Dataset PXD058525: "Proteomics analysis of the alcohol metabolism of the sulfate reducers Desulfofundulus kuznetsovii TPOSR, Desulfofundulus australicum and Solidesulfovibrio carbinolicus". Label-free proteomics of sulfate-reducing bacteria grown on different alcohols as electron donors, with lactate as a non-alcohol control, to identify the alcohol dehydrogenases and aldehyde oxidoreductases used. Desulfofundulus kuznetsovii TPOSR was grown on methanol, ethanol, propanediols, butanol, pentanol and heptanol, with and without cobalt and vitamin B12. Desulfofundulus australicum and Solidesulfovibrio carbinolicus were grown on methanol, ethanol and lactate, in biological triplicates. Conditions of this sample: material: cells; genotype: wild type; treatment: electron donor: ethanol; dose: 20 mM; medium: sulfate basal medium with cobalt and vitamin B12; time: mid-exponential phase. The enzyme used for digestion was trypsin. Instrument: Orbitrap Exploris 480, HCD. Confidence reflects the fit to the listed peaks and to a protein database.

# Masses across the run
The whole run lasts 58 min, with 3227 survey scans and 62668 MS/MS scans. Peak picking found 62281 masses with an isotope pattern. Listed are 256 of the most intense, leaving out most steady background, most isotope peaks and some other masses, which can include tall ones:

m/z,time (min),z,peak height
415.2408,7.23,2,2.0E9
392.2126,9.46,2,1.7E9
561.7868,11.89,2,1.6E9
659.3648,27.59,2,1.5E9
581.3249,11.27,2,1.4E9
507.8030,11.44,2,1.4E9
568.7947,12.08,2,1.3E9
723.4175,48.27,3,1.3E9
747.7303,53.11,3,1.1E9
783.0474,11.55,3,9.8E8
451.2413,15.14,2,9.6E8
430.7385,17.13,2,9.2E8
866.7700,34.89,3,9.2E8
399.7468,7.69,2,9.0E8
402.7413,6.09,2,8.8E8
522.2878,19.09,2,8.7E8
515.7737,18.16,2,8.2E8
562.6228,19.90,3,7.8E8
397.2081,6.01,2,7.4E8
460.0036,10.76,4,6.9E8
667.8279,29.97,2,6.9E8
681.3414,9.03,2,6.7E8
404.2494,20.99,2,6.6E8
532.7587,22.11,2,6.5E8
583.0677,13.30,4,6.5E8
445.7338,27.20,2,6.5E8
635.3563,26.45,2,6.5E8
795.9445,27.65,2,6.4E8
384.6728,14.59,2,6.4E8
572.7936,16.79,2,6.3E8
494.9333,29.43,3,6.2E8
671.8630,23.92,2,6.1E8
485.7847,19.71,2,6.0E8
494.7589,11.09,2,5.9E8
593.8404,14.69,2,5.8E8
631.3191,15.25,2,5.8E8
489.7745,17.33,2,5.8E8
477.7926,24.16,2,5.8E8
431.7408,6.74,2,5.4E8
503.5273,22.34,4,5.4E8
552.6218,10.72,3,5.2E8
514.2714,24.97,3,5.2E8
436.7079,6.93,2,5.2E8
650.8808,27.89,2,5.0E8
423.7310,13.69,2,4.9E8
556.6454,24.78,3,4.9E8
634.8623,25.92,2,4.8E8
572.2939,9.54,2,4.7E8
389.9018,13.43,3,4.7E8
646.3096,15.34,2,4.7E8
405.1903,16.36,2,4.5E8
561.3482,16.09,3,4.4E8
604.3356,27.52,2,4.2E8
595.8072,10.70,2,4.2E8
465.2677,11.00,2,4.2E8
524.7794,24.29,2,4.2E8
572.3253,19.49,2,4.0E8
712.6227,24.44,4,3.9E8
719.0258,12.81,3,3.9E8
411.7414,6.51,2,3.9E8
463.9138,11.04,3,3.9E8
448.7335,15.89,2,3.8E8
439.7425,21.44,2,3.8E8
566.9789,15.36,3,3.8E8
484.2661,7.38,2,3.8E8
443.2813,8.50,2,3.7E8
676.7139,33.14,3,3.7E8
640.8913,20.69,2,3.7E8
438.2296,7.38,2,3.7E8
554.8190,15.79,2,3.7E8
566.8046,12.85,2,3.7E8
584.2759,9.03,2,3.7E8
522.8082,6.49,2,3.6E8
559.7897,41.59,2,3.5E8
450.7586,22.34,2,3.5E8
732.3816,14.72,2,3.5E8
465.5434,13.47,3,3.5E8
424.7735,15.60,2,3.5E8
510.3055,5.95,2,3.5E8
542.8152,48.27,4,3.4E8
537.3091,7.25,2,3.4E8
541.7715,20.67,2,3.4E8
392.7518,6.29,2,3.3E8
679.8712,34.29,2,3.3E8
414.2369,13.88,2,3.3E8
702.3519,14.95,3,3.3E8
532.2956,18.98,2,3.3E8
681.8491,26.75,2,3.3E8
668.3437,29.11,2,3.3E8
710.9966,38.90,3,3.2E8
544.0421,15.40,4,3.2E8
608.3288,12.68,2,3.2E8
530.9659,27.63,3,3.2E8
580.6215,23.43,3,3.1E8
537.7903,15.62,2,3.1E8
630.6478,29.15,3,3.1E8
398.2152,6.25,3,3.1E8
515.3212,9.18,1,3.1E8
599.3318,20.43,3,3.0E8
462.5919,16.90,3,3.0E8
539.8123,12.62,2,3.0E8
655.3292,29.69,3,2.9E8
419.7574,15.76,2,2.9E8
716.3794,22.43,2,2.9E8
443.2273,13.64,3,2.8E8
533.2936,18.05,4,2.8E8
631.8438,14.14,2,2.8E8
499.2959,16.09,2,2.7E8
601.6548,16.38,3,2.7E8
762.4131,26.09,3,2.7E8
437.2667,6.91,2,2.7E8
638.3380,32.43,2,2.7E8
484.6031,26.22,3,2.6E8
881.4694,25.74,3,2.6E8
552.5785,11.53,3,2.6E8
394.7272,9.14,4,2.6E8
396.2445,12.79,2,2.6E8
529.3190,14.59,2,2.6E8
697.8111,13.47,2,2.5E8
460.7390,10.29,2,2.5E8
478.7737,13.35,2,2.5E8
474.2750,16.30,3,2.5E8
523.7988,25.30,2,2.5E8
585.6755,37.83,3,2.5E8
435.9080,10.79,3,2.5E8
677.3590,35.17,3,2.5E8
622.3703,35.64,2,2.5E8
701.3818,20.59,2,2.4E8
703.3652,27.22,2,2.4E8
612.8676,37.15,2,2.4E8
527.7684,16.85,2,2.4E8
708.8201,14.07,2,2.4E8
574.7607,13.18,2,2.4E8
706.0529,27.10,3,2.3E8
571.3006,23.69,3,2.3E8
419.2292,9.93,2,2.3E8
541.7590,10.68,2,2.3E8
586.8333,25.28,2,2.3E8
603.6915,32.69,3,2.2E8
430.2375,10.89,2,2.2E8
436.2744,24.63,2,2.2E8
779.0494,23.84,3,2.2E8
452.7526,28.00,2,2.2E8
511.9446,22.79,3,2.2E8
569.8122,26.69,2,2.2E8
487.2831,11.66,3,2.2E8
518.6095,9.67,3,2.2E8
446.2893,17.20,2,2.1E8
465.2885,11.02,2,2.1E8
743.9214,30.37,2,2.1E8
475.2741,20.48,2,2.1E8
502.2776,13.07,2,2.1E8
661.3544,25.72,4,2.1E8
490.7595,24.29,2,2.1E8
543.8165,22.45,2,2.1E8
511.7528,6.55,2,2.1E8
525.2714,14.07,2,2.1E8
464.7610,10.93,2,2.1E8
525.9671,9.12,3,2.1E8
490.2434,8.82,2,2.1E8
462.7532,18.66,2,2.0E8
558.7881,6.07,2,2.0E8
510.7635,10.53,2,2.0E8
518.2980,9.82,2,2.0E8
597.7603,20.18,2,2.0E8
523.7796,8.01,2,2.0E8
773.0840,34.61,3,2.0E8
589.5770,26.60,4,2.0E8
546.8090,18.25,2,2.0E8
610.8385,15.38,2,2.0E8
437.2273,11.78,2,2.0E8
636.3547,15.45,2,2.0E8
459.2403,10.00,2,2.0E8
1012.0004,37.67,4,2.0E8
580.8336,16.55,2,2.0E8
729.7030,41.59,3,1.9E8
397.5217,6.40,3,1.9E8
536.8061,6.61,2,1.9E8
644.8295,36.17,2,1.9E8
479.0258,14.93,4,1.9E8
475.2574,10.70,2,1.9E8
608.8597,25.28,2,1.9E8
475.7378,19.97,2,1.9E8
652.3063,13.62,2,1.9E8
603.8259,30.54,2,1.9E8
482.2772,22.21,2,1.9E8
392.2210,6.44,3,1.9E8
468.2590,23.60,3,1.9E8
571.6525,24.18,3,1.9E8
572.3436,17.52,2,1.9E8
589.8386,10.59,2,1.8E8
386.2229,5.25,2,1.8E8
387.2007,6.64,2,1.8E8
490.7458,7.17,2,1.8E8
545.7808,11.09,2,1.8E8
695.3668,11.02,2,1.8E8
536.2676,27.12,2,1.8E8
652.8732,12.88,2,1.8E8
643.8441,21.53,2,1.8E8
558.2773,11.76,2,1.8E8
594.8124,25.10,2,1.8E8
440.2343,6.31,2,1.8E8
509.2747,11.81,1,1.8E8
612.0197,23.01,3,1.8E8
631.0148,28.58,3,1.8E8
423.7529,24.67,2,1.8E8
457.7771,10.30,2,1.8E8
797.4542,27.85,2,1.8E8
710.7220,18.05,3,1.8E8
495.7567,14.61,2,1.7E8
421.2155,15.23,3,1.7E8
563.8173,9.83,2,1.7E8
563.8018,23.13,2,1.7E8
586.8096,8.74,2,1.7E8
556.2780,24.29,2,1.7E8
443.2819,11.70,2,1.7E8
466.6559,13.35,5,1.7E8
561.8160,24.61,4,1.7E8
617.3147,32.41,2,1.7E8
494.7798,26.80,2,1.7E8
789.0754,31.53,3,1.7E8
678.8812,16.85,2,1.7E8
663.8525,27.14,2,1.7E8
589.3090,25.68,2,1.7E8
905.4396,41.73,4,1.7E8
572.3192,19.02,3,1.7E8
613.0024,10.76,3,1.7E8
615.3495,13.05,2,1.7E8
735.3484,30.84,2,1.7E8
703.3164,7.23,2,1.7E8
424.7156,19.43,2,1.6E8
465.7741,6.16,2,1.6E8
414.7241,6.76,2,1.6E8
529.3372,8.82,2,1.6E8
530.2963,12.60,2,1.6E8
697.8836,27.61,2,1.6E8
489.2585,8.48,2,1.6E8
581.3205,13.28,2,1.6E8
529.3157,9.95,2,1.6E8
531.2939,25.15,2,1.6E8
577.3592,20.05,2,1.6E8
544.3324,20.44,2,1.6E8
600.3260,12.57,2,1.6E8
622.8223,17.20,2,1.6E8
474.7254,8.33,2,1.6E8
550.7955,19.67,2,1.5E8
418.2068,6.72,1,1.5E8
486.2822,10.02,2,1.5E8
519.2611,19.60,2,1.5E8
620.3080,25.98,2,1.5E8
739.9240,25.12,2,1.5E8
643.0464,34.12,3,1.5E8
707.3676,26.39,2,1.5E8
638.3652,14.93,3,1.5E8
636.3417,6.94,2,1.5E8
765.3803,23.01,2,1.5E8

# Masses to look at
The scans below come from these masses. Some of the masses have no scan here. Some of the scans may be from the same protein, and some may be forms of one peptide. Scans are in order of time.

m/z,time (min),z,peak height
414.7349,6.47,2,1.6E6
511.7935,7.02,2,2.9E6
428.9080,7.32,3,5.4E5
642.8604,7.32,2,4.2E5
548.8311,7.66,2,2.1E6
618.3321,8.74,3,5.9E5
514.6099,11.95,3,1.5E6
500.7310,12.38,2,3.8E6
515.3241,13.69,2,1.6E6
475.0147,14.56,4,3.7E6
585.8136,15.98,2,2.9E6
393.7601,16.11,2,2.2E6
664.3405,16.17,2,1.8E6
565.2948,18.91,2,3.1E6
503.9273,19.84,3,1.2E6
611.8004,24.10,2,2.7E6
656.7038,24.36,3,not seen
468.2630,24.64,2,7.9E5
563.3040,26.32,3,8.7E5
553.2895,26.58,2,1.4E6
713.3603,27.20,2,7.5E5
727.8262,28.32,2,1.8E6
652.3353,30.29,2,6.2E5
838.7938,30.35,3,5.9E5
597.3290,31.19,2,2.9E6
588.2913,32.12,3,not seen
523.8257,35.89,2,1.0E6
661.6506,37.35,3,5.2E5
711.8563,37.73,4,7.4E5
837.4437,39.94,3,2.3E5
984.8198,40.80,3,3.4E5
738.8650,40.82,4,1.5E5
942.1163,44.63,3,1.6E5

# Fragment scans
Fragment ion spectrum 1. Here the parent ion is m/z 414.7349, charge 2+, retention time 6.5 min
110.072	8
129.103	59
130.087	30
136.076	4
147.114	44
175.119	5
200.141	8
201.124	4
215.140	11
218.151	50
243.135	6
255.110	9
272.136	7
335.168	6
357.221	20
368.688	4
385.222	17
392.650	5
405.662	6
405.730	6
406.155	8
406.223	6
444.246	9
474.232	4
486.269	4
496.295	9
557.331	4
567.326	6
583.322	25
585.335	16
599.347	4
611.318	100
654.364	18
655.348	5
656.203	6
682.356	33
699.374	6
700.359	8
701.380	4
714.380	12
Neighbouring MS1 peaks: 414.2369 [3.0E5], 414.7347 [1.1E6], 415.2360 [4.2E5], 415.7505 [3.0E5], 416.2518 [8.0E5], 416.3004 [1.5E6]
Annotated peaks: y(1)-H2O 129.103; y(1)-NH3 130.087; y(1) 147.114; y(2)-H2O 200.141; y(2)-NH3 201.124; y(2) 218.151; b(2)-NH3 255.110; b(2) 272.136; y(6)²⁺ 357.221; b(3) 385.222; parent-H2O²⁺ 405.730; parent-NH3²⁺ 406.223; y(4) 444.246; y(5) 557.331; a(5) 583.322; b(5) 611.318; a(6) 654.364; b(6) 682.356
Leading candidate: DRIPEAK, almost certain, 99%
Protein: Radical SAM protein (C3Y92_20420, A0A4P6I683, Solidesulfovibrio carbinolicus)

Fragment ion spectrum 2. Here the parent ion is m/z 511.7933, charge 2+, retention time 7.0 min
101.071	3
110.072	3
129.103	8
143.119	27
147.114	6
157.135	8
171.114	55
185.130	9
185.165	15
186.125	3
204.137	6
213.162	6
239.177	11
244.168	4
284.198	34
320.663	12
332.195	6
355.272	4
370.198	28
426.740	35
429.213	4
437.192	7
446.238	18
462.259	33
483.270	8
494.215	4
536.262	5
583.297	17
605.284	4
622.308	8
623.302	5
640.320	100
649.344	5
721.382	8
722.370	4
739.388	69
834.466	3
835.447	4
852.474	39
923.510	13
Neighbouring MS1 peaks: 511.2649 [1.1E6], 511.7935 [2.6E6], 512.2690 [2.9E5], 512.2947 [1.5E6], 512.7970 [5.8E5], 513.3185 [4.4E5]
Annotated peaks: immonium H 110.072; y(1)-H2O 129.103; a(2) 143.119; y(1) 147.114; int AL-CO 157.135; b(2) 171.114; int AL 185.130; int LV-CO 185.165; y(2)-H2O 186.125; y(2) 204.137; int LV 213.162; b(3) 284.198; y(7)²⁺ 320.663; y(4) 332.195; y(8)²⁺ 370.198; y(9)²⁺ 426.740; y(5)-NH3 429.213; y(5) 446.238; y(10)²⁺ 462.259; y(6) 583.297; y(7) 640.320; y(8) 739.388; y(9)-NH3 835.447; y(9) 852.474; y(10) 923.510
Leading candidate: VALVGHNGAGK, almost certain, 99%
Protein: ABC transporter ATP-binding protein (C3Y92_13575, A0A4P6HLX5, Solidesulfovibrio carbinolicus)

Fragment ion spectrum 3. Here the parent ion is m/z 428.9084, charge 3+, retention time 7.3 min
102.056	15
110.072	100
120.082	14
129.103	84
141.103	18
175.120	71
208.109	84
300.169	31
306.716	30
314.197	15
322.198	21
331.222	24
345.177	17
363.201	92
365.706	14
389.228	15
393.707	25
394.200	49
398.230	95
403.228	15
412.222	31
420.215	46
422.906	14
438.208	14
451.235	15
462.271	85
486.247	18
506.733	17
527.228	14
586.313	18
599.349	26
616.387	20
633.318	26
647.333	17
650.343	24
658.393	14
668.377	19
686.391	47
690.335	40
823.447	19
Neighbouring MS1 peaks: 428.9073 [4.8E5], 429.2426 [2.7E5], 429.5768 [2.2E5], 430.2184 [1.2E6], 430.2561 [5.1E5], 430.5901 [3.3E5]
Annotated peaks: immonium E 102.056; immonium H 110.072; y(1) 175.120; y(5)²⁺ 300.169; y(3) 363.201; b(7)-H2O²⁺ 403.228; b(7)²⁺ 412.222; parent-H2O³⁺ 422.906; y(4) 462.271; y(10)²⁺ 586.313; b(5) 599.349; a(6) 658.393; b(6)-H2O 668.377; b(6) 686.391; b(7) 823.447
Leading candidate: LSRLESHVTSR, almost certain, 99%
Protein: Envelope stress response membrane protein PspC (C3Y92_03505, A0A4P6HH92, Solidesulfovibrio carbinolicus)

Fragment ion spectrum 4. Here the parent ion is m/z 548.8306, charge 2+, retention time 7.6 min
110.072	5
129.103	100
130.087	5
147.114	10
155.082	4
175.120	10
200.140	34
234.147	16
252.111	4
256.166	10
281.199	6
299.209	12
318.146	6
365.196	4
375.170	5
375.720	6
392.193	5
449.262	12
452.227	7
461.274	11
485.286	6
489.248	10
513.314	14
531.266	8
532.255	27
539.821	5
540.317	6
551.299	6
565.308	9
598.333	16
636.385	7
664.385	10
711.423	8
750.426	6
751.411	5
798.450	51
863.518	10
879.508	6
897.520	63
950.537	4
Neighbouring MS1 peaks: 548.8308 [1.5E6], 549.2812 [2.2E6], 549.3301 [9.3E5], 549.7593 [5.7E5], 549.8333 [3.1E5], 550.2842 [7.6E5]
Annotated peaks: immonium H 110.072; y(1)-H2O 129.103; y(1)-NH3 130.087; y(1) 147.114; b(2) 200.140; y(2) 234.147; int HN 252.111; b(3)-H2O 281.199; b(3) 299.209; int LHN 365.196; b(7)²⁺ 375.720; y(8)²⁺ 449.262; int SLHN 452.227; y(4) 461.274; y(9)²⁺ 513.314; parent-H2O²⁺ 539.821; parent-NH3²⁺ 540.317; y(5) 598.333; b(6) 636.385; y(6) 711.423; b(7) 750.426; y(7) 798.450; b(8) 863.518; y(8)-H2O 879.508; y(8) 897.520; b(9) 950.537
Leading candidate: AKVSLHNISK, almost certain, 99%
Protein: ABC transporter ATP-binding protein (C3Y92_13575, A0A4P6HLX5, Solidesulfovibrio carbinolicus)

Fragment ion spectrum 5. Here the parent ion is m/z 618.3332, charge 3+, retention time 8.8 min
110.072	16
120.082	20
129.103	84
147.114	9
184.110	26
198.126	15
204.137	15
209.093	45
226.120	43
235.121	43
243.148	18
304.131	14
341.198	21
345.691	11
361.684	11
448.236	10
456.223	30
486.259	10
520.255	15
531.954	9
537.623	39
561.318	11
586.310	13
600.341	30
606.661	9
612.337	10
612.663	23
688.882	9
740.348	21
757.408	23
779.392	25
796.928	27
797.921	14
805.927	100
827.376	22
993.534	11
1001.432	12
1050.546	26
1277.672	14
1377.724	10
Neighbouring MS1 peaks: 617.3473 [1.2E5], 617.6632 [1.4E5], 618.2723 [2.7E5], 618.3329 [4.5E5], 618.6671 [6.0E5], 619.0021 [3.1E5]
Annotated peaks: no assignments
Leading candidate: not identified

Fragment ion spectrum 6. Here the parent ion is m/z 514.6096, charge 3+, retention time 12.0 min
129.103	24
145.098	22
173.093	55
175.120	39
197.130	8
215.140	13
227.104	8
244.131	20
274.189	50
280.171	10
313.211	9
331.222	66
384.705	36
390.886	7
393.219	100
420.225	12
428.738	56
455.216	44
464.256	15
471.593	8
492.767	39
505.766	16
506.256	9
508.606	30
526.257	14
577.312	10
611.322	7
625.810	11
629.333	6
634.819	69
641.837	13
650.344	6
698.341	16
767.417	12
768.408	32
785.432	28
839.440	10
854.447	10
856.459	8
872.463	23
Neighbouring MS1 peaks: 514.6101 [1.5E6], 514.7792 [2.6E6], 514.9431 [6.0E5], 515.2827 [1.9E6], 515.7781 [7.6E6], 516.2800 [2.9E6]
Annotated peaks: y(1) 175.120; a(2) 215.140; y(2) 274.189; y(10)³⁺ 390.886; y(12)³⁺ 471.593; parent-H2O³⁺ 508.606; b(11)-H2O²⁺ 625.810; b(11)²⁺ 634.819; y(11)-NH3²⁺ 641.837; y(11)²⁺ 650.344; b(7)-H2O 767.417
Leading candidate: EIESLRGDRPDVR, highly likely, 90%
Protein: ABC transporter ATP-binding protein (C3Y92_13575, A0A4P6HLX5, Solidesulfovibrio carbinolicus)

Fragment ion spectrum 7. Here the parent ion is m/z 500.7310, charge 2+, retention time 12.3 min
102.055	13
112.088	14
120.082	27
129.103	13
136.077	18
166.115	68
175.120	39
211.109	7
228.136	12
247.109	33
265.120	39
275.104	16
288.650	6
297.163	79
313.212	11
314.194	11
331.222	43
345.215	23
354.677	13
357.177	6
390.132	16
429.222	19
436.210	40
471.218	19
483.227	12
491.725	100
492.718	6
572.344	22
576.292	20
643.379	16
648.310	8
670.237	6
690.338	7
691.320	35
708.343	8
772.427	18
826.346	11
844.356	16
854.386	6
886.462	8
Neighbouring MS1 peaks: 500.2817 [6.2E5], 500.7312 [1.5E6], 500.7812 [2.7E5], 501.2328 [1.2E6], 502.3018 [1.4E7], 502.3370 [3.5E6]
Annotated peaks: a(1) 102.055; immonium R-NH3 112.088; immonium F 120.082; immonium Y 136.077; y(1) 175.120; a(2) 265.120; b(2)-H2O 275.104; y(4)-NH3²⁺ 288.650; y(4)²⁺ 297.163; y(2)-H2O 313.212; y(2)-NH3 314.194; y(2) 331.222; y(5)²⁺ 354.677; b(3)-H2O 390.132; y(3)-NH3 429.222; y(6)²⁺ 436.210; parent-H2O²⁺ 491.725; y(4)-NH3 576.292; b(5) 670.237; y(5)-H2O 690.338; y(5)-NH3 691.320; y(5) 708.343; b(6) 826.346; y(6)-NH3 854.386
Leading candidate: EYDFDRR, almost certain, 99%
Protein: Envelope stress response membrane protein PspC (C3Y92_03505, A0A4P6HH92, Solidesulfovibrio carbinolicus)

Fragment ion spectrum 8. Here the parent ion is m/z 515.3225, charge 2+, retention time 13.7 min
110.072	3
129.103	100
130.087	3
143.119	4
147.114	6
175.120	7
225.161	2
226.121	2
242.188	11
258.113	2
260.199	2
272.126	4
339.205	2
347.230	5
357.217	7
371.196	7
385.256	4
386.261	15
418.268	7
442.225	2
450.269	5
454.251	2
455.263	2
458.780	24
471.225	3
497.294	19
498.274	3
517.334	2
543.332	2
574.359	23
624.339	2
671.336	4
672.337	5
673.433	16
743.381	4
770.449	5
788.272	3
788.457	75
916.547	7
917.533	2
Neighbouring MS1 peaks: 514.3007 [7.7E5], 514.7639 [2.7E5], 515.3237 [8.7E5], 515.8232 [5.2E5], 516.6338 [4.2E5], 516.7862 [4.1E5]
Annotated peaks: y(1)-H2O 129.103; y(1)-NH3 130.087; y(1) 147.114; b(2)-NH3 225.161; b(2) 242.188; y(2) 260.199; int DVG 272.126; b(3)-H2O 339.205; y(3) 347.230; b(3) 357.217; int DVGV 371.196; y(4) 418.268; y(9)-NH3²⁺ 450.269; y(9)²⁺ 458.780; y(5) 517.334; y(6) 574.359; y(7) 673.433; b(8) 770.449; y(8) 788.457; y(9) 916.547
Leading candidate: LKDVGVASLK, almost certain, 99%
Protein: Radical SAM protein (C3Y92_20420, A0A4P6I683, Solidesulfovibrio carbinolicus)

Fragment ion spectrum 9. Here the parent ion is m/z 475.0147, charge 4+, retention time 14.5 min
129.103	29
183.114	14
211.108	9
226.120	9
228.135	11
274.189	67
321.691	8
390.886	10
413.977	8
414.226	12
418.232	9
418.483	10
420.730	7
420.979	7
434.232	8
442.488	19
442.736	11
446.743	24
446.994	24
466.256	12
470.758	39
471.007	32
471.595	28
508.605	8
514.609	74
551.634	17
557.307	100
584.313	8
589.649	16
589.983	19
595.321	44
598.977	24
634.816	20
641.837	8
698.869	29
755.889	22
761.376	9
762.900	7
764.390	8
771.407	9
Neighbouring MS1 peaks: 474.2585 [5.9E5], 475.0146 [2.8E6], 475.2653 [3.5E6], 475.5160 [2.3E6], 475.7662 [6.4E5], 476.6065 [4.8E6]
Against scan 6, this peptide measures about 355.22 Da heavier. The peaks in common include that scan's y(2), y(10)³⁺ and y(12)³⁺.
Annotated peaks: b(2)-NH3 211.108; b(2) 228.135; y(2) 274.189; y(5)²⁺ 321.691; y(10)³⁺ 390.886; y(14)⁴⁺ 418.232; y(14)⁴⁺+i 418.483; y(15)⁴⁺ 446.743; y(15)⁴⁺+i 446.994; parent-NH3⁴⁺ 470.758; parent-NH3⁴⁺+i 471.007; y(12)³⁺ 471.595; y(13)³⁺ 514.609; y(14)³⁺ 557.307; y(15)³⁺ 595.321; y(11)-NH3²⁺ 641.837; y(13)-NH3²⁺ 762.900; y(13)²⁺ 771.407
Leading candidate: LNKEIESLRGDRPDVR, highly likely, 90%
Protein: ABC transporter ATP-binding protein (C3Y92_13575, A0A4P6HLX5, Solidesulfovibrio carbinolicus)

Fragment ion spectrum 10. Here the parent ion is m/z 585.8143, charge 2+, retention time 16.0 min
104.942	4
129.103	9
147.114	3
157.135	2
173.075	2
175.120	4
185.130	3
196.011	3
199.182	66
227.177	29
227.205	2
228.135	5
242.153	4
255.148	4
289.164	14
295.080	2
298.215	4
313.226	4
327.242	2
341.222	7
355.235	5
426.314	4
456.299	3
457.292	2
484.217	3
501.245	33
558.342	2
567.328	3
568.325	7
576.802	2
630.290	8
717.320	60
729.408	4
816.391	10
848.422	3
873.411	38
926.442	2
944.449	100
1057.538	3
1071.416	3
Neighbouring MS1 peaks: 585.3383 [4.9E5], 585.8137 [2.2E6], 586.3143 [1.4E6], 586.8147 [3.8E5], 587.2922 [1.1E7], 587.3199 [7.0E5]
Annotated peaks: int IA-CO 157.135; y(1) 175.120; int IA 185.130; a(2) 199.182; b(2) 227.177; int AGV 228.135; int IAG 242.153; y(3) 289.164; b(3) 298.215; a(4) 327.242; int IAGV 341.222; b(4) 355.235; y(5)-NH3 484.217; y(5) 501.245; parent-H2O²⁺ 576.802; y(6) 630.290; y(7) 717.320; y(8) 816.391; y(9) 873.411; y(10)-H2O 926.442; y(10) 944.449; y(11) 1057.538
Leading candidate: LIAGVSEPDGGR, almost certain, 99%
Protein: ABC transporter ATP-binding protein (C3Y92_13575, A0A4P6HLX5, Solidesulfovibrio carbinolicus)

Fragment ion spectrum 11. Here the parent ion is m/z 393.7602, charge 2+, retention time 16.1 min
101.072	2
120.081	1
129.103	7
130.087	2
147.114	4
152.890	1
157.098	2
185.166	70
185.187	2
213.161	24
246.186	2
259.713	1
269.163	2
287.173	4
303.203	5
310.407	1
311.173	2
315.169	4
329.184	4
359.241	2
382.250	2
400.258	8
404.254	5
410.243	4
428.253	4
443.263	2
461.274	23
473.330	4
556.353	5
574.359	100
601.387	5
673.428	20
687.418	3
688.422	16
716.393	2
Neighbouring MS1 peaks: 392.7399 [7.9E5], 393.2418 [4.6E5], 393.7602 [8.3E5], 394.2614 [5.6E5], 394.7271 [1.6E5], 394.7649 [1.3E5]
Annotated peaks: y(1)-H2O 129.103; y(1)-NH3 130.087; y(1) 147.114; int GV 157.098; a(2) 185.166; b(2) 213.161; y(2) 246.186; y(3) 303.203; int GTGV 315.169; int LGTG 329.184; y(4) 404.254; y(5)-H2O 443.263; y(5) 461.274; y(6)-H2O 556.353; y(6) 574.359; y(7) 673.428
Leading candidate: LVLGTGVK, almost certain, 99%
Protein: ABC transporter ATP-binding protein (C3Y92_13575, A0A4P6HLX5, Solidesulfovibrio carbinolicus)

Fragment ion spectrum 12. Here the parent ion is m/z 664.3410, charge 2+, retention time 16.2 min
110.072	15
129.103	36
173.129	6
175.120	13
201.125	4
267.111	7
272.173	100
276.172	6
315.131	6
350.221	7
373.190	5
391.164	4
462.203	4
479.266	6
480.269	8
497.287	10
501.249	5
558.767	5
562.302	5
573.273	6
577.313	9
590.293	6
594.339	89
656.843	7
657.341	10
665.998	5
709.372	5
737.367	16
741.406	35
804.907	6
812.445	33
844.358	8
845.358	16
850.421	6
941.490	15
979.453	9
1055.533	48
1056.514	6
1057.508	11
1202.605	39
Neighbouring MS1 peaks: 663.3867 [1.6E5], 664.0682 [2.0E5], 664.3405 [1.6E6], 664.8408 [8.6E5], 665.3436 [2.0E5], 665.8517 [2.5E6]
Annotated peaks: immonium H 110.072; y(1) 175.120; y(2) 272.173; b(3) 350.221; b(4) 479.266; y(5) 573.273; b(8) 941.490; b(9) 1056.514
Leading candidate: LVHEYLDADPR, almost certain, 99%
Protein: Radical SAM protein (C3Y92_20420, A0A4P6I683, Solidesulfovibrio carbinolicus)

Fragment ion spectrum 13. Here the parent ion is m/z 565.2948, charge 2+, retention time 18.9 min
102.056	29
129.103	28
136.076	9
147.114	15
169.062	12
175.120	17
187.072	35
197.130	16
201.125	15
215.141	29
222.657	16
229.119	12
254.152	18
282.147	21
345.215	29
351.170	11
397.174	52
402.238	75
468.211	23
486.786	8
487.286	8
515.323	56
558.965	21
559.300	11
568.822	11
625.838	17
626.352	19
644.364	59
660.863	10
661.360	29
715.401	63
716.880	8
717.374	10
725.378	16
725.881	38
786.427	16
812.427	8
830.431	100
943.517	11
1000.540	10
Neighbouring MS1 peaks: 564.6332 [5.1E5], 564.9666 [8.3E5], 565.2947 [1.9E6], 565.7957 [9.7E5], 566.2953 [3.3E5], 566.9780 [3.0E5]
Annotated peaks: a(1) 102.056; y(1)-H2O 129.103; y(1) 147.114; b(2)-H2O 169.062; b(2) 187.072; int LD-CO 201.125; int LD 229.119; b(3)-H2O 282.147; y(3) 345.215; b(4)-H2O 397.174; y(4) 402.238; b(5)-H2O 468.211; y(5) 515.323; y(6)-H2O 626.352; y(6) 644.364; y(7) 715.401; y(8)-H2O 812.427; y(8) 830.431; y(9) 943.517; y(10) 1000.540
Leading candidate: EGLDAELGPTK, almost certain, 99%
Protein: Uncharacterized protein (C3Y92_02880, A0A4P6HY60, Solidesulfovibrio carbinolicus)

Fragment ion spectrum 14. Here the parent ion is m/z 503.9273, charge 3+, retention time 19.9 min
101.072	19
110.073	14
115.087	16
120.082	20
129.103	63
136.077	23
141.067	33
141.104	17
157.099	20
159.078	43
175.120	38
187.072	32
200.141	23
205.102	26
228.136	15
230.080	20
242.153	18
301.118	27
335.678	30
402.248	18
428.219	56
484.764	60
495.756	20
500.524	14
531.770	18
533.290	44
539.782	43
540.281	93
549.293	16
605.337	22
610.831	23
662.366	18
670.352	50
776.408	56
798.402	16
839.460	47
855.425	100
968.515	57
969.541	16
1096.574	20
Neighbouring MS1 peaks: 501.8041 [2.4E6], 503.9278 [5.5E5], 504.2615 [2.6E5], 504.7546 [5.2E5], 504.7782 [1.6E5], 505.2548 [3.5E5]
Annotated peaks: immonium Q 101.072; immonium H 110.073; a(2) 159.078; y(1) 175.120; b(2) 187.072; int NL-CO 200.141; int NL 228.136; int DN 230.080; int LQ 242.153; b(3) 301.118; y(5)²⁺ 335.678; y(3) 402.248; y(7)²⁺ 428.219; y(8)²⁺ 484.764; y(4) 533.290; y(9)-NH3²⁺ 540.281; y(10)²⁺ 605.337; y(5) 670.352; y(6) 798.402; y(7) 855.425; y(8) 968.515; y(9) 1096.574
Leading candidate: ADNLQLGQHMNIR, almost certain, 99%
Protein: Radical SAM protein (C3Y92_20420, A0A4P6I683, Solidesulfovibrio carbinolicus)

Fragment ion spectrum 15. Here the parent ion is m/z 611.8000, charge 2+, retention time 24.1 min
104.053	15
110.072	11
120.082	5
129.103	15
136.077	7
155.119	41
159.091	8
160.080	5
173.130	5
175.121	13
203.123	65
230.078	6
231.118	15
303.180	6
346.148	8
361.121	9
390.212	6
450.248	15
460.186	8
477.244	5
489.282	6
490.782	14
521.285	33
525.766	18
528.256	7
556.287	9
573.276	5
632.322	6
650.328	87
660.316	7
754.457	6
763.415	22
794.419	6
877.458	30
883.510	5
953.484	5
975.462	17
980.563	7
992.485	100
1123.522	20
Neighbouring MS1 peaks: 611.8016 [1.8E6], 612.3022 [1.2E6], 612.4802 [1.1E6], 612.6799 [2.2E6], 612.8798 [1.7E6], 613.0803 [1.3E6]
Annotated peaks: immonium M 104.053; immonium F 120.082; y(1) 175.121; a(2) 203.123; int DN 230.078; b(2) 231.118; y(2) 303.180; b(3) 346.148; int MDN 361.121; y(3) 450.248; b(4) 460.186; y(4) 521.285; b(5) 573.276; y(5)-H2O 632.322; y(5) 650.328; y(6) 763.415; y(7) 877.458; y(8)-NH3 975.462; y(8) 992.485; y(9) 1123.522
Leading candidate: VMDNIEAFQR, almost certain, 99%
Protein: Radical SAM protein (C3Y92_20420, A0A4P6I683, Solidesulfovibrio carbinolicus)

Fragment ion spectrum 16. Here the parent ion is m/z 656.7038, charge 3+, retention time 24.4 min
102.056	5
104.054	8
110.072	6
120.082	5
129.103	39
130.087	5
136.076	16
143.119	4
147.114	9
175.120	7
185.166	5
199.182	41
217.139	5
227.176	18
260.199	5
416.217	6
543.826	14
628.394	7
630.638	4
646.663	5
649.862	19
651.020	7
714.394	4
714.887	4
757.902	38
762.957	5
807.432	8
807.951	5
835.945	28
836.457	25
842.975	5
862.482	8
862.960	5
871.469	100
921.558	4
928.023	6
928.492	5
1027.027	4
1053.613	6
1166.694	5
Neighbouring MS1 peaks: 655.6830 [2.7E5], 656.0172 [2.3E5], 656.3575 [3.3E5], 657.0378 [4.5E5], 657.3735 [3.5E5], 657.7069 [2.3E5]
Annotated peaks: immonium E 102.056; y(1) 175.120; a(2) 199.182; b(2) 227.176; y(11)²⁺ 543.826; y(13)²⁺ 649.862; parent-NH3³⁺ 651.020; y(14)²⁺ 714.394; y(15)²⁺ 757.902; y(16)²⁺ 807.432; y(17)²⁺ 835.945; y(18)-NH3²⁺ 862.960; y(18)²⁺ 871.469; y(19)²⁺ 928.023
Leading candidate: LIAGVSEPDGGRVILSTGAR, highly likely, 90%
Protein: ABC transporter ATP-binding protein (C3Y92_13575, A0A4P6HLX5, Solidesulfovibrio carbinolicus)

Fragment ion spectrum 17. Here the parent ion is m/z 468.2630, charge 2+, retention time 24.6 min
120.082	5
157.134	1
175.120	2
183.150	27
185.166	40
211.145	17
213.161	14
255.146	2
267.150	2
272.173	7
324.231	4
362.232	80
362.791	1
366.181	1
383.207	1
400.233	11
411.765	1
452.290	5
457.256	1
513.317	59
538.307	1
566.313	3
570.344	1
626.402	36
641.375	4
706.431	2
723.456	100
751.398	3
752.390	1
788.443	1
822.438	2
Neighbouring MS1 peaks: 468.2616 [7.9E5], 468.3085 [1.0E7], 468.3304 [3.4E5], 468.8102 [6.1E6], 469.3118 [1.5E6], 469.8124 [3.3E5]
Annotated peaks: immonium F 120.082; y(1) 175.120; a(2) 267.150; b(3) 366.181; y(4) 457.256; y(5) 570.344; y(6) 641.375; y(7) 788.443
Leading candidate: FFAINPAR, more likely than not, 75%; else FFAINAPR, less likely, 10%
The order of two neighbouring residues is in doubt.
Protein: Radical SAM protein (C3Y92_20420, A0A4P6I683, Solidesulfovibrio carbinolicus), if the peptide is right
Likely also present: IVPLLQPR, 2+, precursor 468.31. Ions: b(2) 213.161; y(2) 272.173; y(3) 400.233; y(4) 513.317; y(5) 626.402; y(6) 723.456

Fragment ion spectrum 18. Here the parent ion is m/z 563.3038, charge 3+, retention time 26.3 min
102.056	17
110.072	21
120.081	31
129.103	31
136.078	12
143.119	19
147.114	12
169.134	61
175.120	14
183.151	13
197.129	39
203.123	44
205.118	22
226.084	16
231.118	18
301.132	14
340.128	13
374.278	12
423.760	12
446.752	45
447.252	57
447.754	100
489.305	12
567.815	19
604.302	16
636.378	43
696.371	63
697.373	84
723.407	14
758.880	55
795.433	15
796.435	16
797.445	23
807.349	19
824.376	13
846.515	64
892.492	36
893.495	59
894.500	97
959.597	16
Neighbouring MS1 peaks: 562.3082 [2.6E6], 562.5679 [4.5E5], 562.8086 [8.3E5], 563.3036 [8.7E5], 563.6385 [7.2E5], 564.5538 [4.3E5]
Annotated peaks: a(1) 102.056; immonium H 110.072; immonium F 120.081; y(1)-H2O 129.103; immonium Y 136.078; y(1) 147.114; b(2)-H2O 226.084; b(3)-H2O 340.128; y(3) 374.278; y(7)²⁺ 423.760; y(4) 489.305; y(5) 636.378; b(7)-H2O 824.376; y(7) 846.515; y(8) 959.597
Leading candidate: ENNAYHLPIFDKVK, highly likely, 90%
Protein: Radical SAM protein (C3Y92_20420, A0A4P6I683, Solidesulfovibrio carbinolicus)

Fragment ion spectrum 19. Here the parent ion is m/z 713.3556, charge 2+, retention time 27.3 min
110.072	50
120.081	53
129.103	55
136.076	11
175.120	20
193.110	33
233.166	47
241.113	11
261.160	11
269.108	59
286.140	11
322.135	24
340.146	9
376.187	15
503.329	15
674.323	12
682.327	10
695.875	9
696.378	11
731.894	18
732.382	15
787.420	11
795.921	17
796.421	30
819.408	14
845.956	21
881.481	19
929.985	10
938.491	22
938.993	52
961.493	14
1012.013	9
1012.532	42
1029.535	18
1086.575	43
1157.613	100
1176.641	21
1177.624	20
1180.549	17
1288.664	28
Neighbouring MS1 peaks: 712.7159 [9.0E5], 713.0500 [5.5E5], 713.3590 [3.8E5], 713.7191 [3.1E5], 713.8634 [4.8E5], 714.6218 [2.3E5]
Annotated peaks: immonium H 110.072; y(1) 175.120; a(2) 241.113; b(2) 269.108; b(3)-H2O 322.135; b(3) 340.146; b(8)²⁺ 376.187; y(7) 732.382; y(8) 819.408; y(10)-NH3 1012.532; y(11) 1086.575; y(12) 1157.613; y(13) 1288.664
Leading candidate: HMAGPLSGLSGGWR, highly likely, 90%
Protein: ABC transporter ATP-binding protein (C3Y92_13575, A0A4P6HLX5, Solidesulfovibrio carbinolicus)

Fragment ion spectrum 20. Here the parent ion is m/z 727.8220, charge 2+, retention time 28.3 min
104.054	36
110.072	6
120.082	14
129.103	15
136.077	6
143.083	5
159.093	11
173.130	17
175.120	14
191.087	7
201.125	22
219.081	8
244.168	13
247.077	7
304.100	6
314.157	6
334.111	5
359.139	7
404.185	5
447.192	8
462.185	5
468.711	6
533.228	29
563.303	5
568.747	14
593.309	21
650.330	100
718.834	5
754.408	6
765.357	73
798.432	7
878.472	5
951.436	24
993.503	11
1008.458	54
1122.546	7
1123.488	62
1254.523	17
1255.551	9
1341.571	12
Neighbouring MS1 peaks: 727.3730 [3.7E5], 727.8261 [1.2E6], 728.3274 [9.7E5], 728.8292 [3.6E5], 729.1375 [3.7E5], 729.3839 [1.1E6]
Annotated peaks: immonium M 104.054; immonium Y 136.077; immonium W 159.093; a(2) 173.130; y(1) 175.120; int SM-CO 191.087; b(2) 201.125; int SM 219.081; int MD 247.077; int MDG 304.100; b(3)-H2O 314.157; int SMD 334.111; int DGW 359.139; b(4) 447.192; y(5) 593.309; y(6) 650.330; y(7) 765.357; y(8) 951.436; y(9) 1008.458; y(10) 1123.488; y(11) 1254.523; y(12) 1341.571
Leading candidate: LSMDGWDGPSYAR, highly likely, 90%
Protein: Radical SAM protein (C3Y92_20420, A0A4P6I683, Solidesulfovibrio carbinolicus)

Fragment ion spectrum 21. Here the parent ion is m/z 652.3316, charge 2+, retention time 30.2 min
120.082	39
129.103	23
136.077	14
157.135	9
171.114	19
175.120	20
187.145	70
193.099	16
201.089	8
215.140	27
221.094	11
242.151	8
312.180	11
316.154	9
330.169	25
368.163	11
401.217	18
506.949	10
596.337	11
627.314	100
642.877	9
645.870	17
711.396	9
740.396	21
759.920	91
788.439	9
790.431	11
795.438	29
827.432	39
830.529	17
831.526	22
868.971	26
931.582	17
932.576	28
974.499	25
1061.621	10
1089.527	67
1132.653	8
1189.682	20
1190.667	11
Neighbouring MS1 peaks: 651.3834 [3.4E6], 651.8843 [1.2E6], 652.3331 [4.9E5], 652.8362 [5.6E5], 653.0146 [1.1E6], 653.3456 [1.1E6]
Annotated peaks: immonium F 120.082; y(1) 175.120; a(2) 187.145; b(2) 215.140; b(3) 330.169; y(3) 401.217; y(5) 627.314; y(6) 740.396; y(7) 827.432; y(8) 974.499; y(9) 1089.527
Leading candidate: TLDFSLPEPER, almost certain, 99%
Protein: ABC transporter ATP-binding protein (C3Y92_13575, A0A4P6HLX5, Solidesulfovibrio carbinolicus)

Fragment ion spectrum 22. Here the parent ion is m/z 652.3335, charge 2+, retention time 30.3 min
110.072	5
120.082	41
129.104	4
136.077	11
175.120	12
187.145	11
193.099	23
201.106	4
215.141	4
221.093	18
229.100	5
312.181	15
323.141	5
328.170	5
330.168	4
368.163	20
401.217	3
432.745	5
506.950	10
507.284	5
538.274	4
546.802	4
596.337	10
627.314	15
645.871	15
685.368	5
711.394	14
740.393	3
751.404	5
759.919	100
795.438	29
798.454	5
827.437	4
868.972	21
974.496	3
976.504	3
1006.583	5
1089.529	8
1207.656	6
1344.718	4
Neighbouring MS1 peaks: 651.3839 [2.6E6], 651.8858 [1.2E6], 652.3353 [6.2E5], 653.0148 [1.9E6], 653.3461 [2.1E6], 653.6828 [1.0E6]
Same precursor as scan 21 and at about the same time. Recurring here: that scan's b(3), y(1), y(3), y(5), y(6), y(7), y(8) and y(9).
Annotated peaks: immonium F 120.082; y(1) 175.120; a(2) 187.145; b(2) 215.141; b(3) 330.168; y(3) 401.217; y(5) 627.314; y(6) 740.393; y(7) 827.437; y(8) 974.496; y(9) 1089.529
Leading candidate: TLDFSLPEPER, almost certain, 99%
Protein: ABC transporter ATP-binding protein (C3Y92_13575, A0A4P6HLX5, Solidesulfovibrio carbinolicus)

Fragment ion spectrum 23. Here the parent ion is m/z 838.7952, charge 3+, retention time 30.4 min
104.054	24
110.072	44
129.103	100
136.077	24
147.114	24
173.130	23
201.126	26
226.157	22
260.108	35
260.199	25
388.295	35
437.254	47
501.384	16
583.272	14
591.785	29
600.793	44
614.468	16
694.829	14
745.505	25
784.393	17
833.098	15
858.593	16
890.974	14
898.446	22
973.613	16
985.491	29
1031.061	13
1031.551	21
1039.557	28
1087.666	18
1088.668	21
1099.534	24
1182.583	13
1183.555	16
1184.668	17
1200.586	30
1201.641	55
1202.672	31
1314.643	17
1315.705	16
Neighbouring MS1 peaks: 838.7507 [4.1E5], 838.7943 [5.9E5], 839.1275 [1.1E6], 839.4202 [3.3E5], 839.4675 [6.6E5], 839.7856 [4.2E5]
Annotated peaks: immonium M 104.054; immonium H 110.072; y(1)-H2O 129.103; immonium Y 136.077; y(1) 147.114; a(2) 173.130; b(2) 201.126; y(2) 260.199; y(3) 388.295; b(4) 437.254; y(4) 501.384; b(11)-H2O²⁺ 591.785; b(11)²⁺ 600.793; y(5) 614.468; y(6) 745.505; b(7) 784.393; y(7) 858.593; b(8) 898.446; y(8) 973.613; b(9) 985.491; y(18)-NH3²⁺ 1031.061; y(18)²⁺ 1039.557; y(9) 1087.666; y(9)+i 1088.668; b(10) 1099.534; b(11)-H2O 1182.583; b(11)-NH3 1183.555; y(10)-NH3 1184.668; b(11) 1200.586
Leading candidate: SIVHPSYNSNTLNNDIMLIKLK, highly likely, 90%
Protein: Serine protease 1 (PRSS1, P00760, Bos taurus), a common contaminant

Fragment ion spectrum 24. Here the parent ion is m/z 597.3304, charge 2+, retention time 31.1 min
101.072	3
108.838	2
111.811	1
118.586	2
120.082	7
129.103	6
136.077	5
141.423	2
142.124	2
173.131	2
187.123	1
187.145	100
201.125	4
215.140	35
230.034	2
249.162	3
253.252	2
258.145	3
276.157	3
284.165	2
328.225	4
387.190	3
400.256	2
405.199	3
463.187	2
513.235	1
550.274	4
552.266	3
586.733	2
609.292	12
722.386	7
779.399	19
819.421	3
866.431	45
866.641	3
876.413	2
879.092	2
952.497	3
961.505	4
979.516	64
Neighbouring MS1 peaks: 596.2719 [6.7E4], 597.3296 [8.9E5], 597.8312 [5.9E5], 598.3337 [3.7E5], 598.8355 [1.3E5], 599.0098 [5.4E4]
Annotated peaks: immonium F 120.082; y(1)-H2O 129.103; int LS-CO 173.131; a(2) 187.145; int LS 201.125; b(2) 215.140; y(2)-H2O 258.145; y(2) 276.157; b(3) 328.225; y(3)-H2O 387.190; y(3) 405.199; int GFEE 463.187; y(4) 552.266; y(5) 609.292; y(7) 779.399; y(8) 866.431; y(9)-H2O 961.505; y(9) 979.516
Leading candidate: TILSGLGFEEK, almost certain, 99%
Protein: ABC transporter ATP-binding protein (C3Y92_13575, A0A4P6HLX5, Solidesulfovibrio carbinolicus)

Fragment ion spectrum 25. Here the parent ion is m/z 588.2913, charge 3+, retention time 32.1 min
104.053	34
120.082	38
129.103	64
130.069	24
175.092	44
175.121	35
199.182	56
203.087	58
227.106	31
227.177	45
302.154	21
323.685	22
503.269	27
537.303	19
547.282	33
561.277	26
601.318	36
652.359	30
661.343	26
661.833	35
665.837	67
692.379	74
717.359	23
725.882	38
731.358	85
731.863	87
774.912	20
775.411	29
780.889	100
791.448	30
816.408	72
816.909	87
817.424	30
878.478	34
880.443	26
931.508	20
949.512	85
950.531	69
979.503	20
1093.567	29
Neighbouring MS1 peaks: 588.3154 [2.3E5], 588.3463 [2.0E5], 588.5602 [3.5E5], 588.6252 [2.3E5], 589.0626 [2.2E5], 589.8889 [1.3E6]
Annotated peaks: immonium M 104.053; a(2) 175.092; y(1) 175.121; b(2) 203.087; b(3) 302.154; y(10)²⁺ 601.318; y(11)²⁺ 665.837; y(12)²⁺ 731.358; y(12)²⁺+i 731.863; y(13)²⁺ 780.889; y(14)²⁺ 816.408; y(14)²⁺+i 816.909
Leading candidate: MAVMEEEIADLEARR, highly likely, 90%
Protein: ABC transporter ATP-binding protein (C3Y92_13575, A0A4P6HLX5, Solidesulfovibrio carbinolicus)

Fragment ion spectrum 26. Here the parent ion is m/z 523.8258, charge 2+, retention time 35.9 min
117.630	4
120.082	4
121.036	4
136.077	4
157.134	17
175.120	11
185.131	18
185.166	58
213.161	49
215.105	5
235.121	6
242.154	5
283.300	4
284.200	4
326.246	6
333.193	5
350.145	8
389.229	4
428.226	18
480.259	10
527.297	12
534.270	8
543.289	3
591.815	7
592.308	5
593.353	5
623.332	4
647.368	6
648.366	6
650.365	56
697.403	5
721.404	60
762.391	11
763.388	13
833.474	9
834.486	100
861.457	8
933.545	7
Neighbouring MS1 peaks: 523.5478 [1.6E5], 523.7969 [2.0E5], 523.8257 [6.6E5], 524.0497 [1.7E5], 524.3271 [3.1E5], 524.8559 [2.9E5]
Annotated peaks: immonium F 120.082; y(1) 175.120; a(2) 185.166; b(2) 213.161; int LAG 242.154; b(3) 326.246; y(3) 333.193; y(4) 480.259; y(6) 650.365; y(7) 721.404; y(8) 834.486
Leading candidate: LVLAGLFSAR, almost certain, 99%
Protein: ABC transporter ATP-binding protein (C3Y92_13575, A0A4P6HLX5, Solidesulfovibrio carbinolicus)
Likely also present: ALVDLIMDR, 2+, precursor 523.29. Ions: b(2) 185.131; b(3) 284.200; y(4) 534.270; y(6) 762.391; y(7) 861.457

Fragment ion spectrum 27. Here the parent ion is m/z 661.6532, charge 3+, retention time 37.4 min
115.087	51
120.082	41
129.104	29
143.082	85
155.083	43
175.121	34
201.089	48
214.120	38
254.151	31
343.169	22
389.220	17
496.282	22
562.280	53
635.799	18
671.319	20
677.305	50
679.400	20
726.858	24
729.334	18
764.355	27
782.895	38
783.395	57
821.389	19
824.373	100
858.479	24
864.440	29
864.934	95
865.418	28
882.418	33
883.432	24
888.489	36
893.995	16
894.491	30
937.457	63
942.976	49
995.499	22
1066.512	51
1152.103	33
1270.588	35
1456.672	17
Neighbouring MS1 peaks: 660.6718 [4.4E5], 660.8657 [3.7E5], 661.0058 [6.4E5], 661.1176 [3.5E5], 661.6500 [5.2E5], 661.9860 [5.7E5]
Annotated peaks: a(2) 115.087; immonium F 120.082; b(2) 143.082; y(1) 175.121; int AE 201.089; b(3) 214.120; b(4) 343.169; y(4) 562.280; y(10)²⁺ 635.799; y(11)²⁺ 671.319; y(5) 677.305; y(13)²⁺ 764.355; y(6) 824.373; y(7) 937.457; y(8) 1066.512; y(10) 1270.588; y(12) 1456.672
Leading candidate: AAAELADAGFEIFDSYHR, almost certain, 99%
Protein: Radical SAM protein (C3Y92_20420, A0A4P6I683, Solidesulfovibrio carbinolicus)

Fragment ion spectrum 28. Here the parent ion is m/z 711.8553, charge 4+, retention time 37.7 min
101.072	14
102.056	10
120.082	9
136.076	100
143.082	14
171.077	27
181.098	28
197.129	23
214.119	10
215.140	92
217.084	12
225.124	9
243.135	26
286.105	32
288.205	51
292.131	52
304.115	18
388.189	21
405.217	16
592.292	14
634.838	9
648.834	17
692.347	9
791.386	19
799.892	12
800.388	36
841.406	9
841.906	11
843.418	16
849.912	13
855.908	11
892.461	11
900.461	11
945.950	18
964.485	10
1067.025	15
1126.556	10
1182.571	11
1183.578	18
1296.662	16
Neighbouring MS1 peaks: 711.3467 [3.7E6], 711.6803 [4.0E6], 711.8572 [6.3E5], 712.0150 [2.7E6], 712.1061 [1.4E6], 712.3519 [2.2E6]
Annotated peaks: immonium E 102.056; immonium F 120.082; immonium Y 136.076; b(2) 143.082; b(3) 214.119; y(16)³⁺ 692.347; y(13)²⁺ 843.418; y(15)²⁺ 964.485
Leading candidate: AAAELADAGFEIFDSYHRLDEKFTK, about even, 60%
Protein: Radical SAM protein (C3Y92_20420, A0A4P6I683, Solidesulfovibrio carbinolicus), if the peptide is right

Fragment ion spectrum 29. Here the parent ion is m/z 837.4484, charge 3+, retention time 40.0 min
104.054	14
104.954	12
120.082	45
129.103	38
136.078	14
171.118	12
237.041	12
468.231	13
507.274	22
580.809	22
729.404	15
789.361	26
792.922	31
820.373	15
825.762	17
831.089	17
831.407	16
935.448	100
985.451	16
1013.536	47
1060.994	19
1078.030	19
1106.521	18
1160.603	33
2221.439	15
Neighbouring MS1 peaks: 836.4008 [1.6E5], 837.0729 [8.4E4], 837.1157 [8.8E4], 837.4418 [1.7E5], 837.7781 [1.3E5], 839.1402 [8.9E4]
Annotated peaks: immonium F 120.082; y(1)-H2O 129.103; y(9)²⁺ 468.231; b(9)²⁺ 507.274; b(10)²⁺ 580.809; b(13)-H2O²⁺ 729.404; y(8)-H2O 820.373; parent-H2O³⁺ 831.089; y(9) 935.448; b(9) 1013.536; b(10) 1160.603
Leading candidate: RTSQQLVAEFLTTVPGASEEFAK as its M+1 isotope, about even, 60%
Protein: Uncharacterized protein (C3Y92_02880, A0A4P6HY60, Solidesulfovibrio carbinolicus), if the peptide is right

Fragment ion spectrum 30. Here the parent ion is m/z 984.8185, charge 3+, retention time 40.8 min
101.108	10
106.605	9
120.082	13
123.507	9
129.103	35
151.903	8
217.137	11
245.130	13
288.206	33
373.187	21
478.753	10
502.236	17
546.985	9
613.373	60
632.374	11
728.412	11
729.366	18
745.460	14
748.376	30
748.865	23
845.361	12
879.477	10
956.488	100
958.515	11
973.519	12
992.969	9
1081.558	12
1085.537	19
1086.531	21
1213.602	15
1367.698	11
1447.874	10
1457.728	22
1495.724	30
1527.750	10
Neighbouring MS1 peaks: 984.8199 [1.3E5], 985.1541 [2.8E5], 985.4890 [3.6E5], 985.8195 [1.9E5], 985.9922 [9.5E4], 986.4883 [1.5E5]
Annotated peaks: a(1) 101.108; immonium F 120.082; int PF-CO 217.137; int PF 245.130; y(2) 288.206; y(8)²⁺ 478.753; int PFQE 502.236; y(5) 613.373; b(5) 632.374; y(6) 728.412; y(12)²⁺ 729.366; b(6) 745.460; b(12)²⁺ 748.376; y(8) 956.488; y(9) 1085.537; y(10) 1213.602; y(12) 1457.728; b(12) 1495.724
Leading candidate: KFIDKIGYDNWDPFQEPMDPLDLR, highly likely, 90%
Protein: Uncharacterized protein (C3Y92_02880, A0A4P6HY60, Solidesulfovibrio carbinolicus)

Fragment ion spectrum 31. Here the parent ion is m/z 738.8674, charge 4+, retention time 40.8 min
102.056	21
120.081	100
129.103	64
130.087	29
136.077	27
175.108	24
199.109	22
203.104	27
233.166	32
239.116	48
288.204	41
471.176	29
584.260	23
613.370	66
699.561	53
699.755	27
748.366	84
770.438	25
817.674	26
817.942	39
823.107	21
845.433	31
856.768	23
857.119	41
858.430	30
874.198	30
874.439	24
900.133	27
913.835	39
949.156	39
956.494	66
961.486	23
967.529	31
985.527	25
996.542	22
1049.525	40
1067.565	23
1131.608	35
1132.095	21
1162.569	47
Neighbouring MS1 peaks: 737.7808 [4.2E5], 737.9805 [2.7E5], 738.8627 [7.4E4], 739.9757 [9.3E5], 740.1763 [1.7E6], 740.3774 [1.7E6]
Same neutral mass as scan 30, at another charge and at about the same time. Recurring here: that scan's b(12)²⁺, y(2), y(5) and y(8).
Annotated peaks: immonium E 102.056; immonium F 120.081; immonium Y 136.077; y(2) 288.204; y(5) 613.370; b(12)²⁺ 748.366; y(8) 956.494
Leading candidate: KFIDKIGYDNWDPFQEPMDPLDLR, about even, 60%
Protein: Uncharacterized protein (C3Y92_02880, A0A4P6HY60, Solidesulfovibrio carbinolicus), if the peptide is right

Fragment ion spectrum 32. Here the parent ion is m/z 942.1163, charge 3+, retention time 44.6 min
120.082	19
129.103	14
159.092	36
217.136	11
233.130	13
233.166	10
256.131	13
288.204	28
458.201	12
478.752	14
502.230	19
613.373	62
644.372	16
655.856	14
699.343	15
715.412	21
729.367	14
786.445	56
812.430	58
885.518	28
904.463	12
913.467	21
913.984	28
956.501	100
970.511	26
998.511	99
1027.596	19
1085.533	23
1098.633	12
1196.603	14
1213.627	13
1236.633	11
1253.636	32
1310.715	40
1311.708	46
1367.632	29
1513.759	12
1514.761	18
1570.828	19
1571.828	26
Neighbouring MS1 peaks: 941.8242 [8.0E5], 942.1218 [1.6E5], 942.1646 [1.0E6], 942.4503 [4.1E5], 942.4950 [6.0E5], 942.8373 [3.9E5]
Against scan 30, this peptide measures about 128.11 Da lighter. The peaks in common include scan 30's y(2), y(5), y(8), y(8)²⁺, y(9) and y(12)²⁺. Shifted by that mass: that scan's b(12) to 1367.632 (b(11) here).
Annotated peaks: immonium F 120.082; immonium W 159.092; a(2) 233.166; y(2) 288.204; y(8)²⁺ 478.752; y(5) 613.373; y(12)²⁺ 729.367; y(8) 956.501; y(9) 1085.533; b(11) 1367.632
Leading candidate: FIDKIGYDNWDPFQEPMDPLDLR, about even, 60%
Protein: Uncharacterized protein (C3Y92_02880, A0A4P6HY60, Solidesulfovibrio carbinolicus), if the peptide is right

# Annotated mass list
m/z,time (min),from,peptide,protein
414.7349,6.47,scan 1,DRIPEAK,Radical SAM protein (A0A4P6I683)
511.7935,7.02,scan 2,VALVGHNGAGK,ABC transporter ATP-binding protein (A0A4P6HLX5)
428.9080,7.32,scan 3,LSRLESHVTSR,Envelope stress response membrane protein PspC (A0A4P6HH92)
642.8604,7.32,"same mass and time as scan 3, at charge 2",LSRLESHVTSR,Envelope stress response membrane protein PspC (A0A4P6HH92)
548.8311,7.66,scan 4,AKVSLHNISK,ABC transporter ATP-binding protein (A0A4P6HLX5)
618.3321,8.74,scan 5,no label,-
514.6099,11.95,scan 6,EIESLRGDRPDVR,ABC transporter ATP-binding protein (A0A4P6HLX5)
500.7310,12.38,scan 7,EYDFDRR,Envelope stress response membrane protein PspC (A0A4P6HH92)
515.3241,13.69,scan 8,LKDVGVASLK,Radical SAM protein (A0A4P6I683)
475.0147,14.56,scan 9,LNKEIESLRGDRPDVR,ABC transporter ATP-binding protein (A0A4P6HLX5)
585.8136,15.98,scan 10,LIAGVSEPDGGR,ABC transporter ATP-binding protein (A0A4P6HLX5)
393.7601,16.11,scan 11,LVLGTGVK,ABC transporter ATP-binding protein (A0A4P6HLX5)
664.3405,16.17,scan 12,LVHEYLDADPR,Radical SAM protein (A0A4P6I683)
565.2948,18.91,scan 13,EGLDAELGPTK,Uncharacterized protein (A0A4P6HY60)
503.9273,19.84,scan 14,ADNLQLGQHMNIR,Radical SAM protein (A0A4P6I683)
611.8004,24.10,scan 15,VMDNIEAFQR,Radical SAM protein (A0A4P6I683)
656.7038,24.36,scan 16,LIAGVSEPDGGRVILSTGAR,ABC transporter ATP-binding protein (A0A4P6HLX5)
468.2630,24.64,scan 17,FFAINPAR (uncertain),"Radical SAM protein (A0A4P6I683), if the peptide is right"
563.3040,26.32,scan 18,ENNAYHLPIFDKVK,Radical SAM protein (A0A4P6I683)
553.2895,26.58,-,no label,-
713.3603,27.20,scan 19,HMAGPLSGLSGGWR,ABC transporter ATP-binding protein (A0A4P6HLX5)
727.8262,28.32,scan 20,LSMDGWDGPSYAR,Radical SAM protein (A0A4P6I683)
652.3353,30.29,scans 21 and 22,TLDFSLPEPER,ABC transporter ATP-binding protein (A0A4P6HLX5)
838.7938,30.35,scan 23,SIVHPSYNSNTLNNDIMLIKLK,"PRSS1 of Bos taurus, a contaminant"
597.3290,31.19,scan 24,TILSGLGFEEK,ABC transporter ATP-binding protein (A0A4P6HLX5)
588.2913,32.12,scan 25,MAVMEEEIADLEARR,ABC transporter ATP-binding protein (A0A4P6HLX5)
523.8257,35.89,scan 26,LVLAGLFSAR,ABC transporter ATP-binding protein (A0A4P6HLX5)
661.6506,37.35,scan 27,AAAELADAGFEIFDSYHR,Radical SAM protein (A0A4P6I683)
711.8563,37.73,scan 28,AAAELADAGFEIFDSYHRLDEKFTK (uncertain),"Radical SAM protein (A0A4P6I683), if the peptide is right"
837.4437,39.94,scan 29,RTSQQLVAEFLTTVPGASEEFAK as its M+1 isotope (uncertain),"Uncharacterized protein (A0A4P6HY60), if the peptide is right"
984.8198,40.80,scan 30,KFIDKIGYDNWDPFQEPMDPLDLR,Uncharacterized protein (A0A4P6HY60)
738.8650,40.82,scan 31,KFIDKIGYDNWDPFQEPMDPLDLR (uncertain),"Uncharacterized protein (A0A4P6HY60), if the peptide is right"
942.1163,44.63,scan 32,FIDKIGYDNWDPFQEPMDPLDLR (uncertain),"Uncharacterized protein (A0A4P6HY60), if the peptide is right"

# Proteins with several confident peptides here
- Scans 1, 8, 12, 14, 15, 18, 20 and 27: 8 peptides of Radical SAM protein (C3Y92_20420, A0A4P6I683, Solidesulfovibrio carbinolicus). These scans cover residues 51-70, 140-152, 164-173, 201-210, 222-235, 241-258 and 340-350 of its 355 residues. Scans 17 and 28 may belong here too.
- Scans 2, 4, 6, 9, 10, 11, 16, 19, 21, 22, 24, 25 and 26: 12 peptides of ABC transporter ATP-binding protein (C3Y92_13575, A0A4P6HLX5, Solidesulfovibrio carbinolicus). These scans cover residues 2-11, 48-67, 138-162, 293-308, 311-321, 356-366, 384-391, 455-464 and 645-659 of its 666 residues.
- Scans 3 and 7: 2 peptides of Envelope stress response membrane protein PspC (C3Y92_03505, A0A4P6HH92, Solidesulfovibrio carbinolicus). These scans cover residues 101-118 of its 122 residues.
- Scans 13 and 30: 2 peptides of Uncharacterized protein (C3Y92_02880, A0A4P6HY60, Solidesulfovibrio carbinolicus). These scans cover residues 25-48 and 109-119 of its 119 residues. Scans 29, 31 and 32 may belong here too.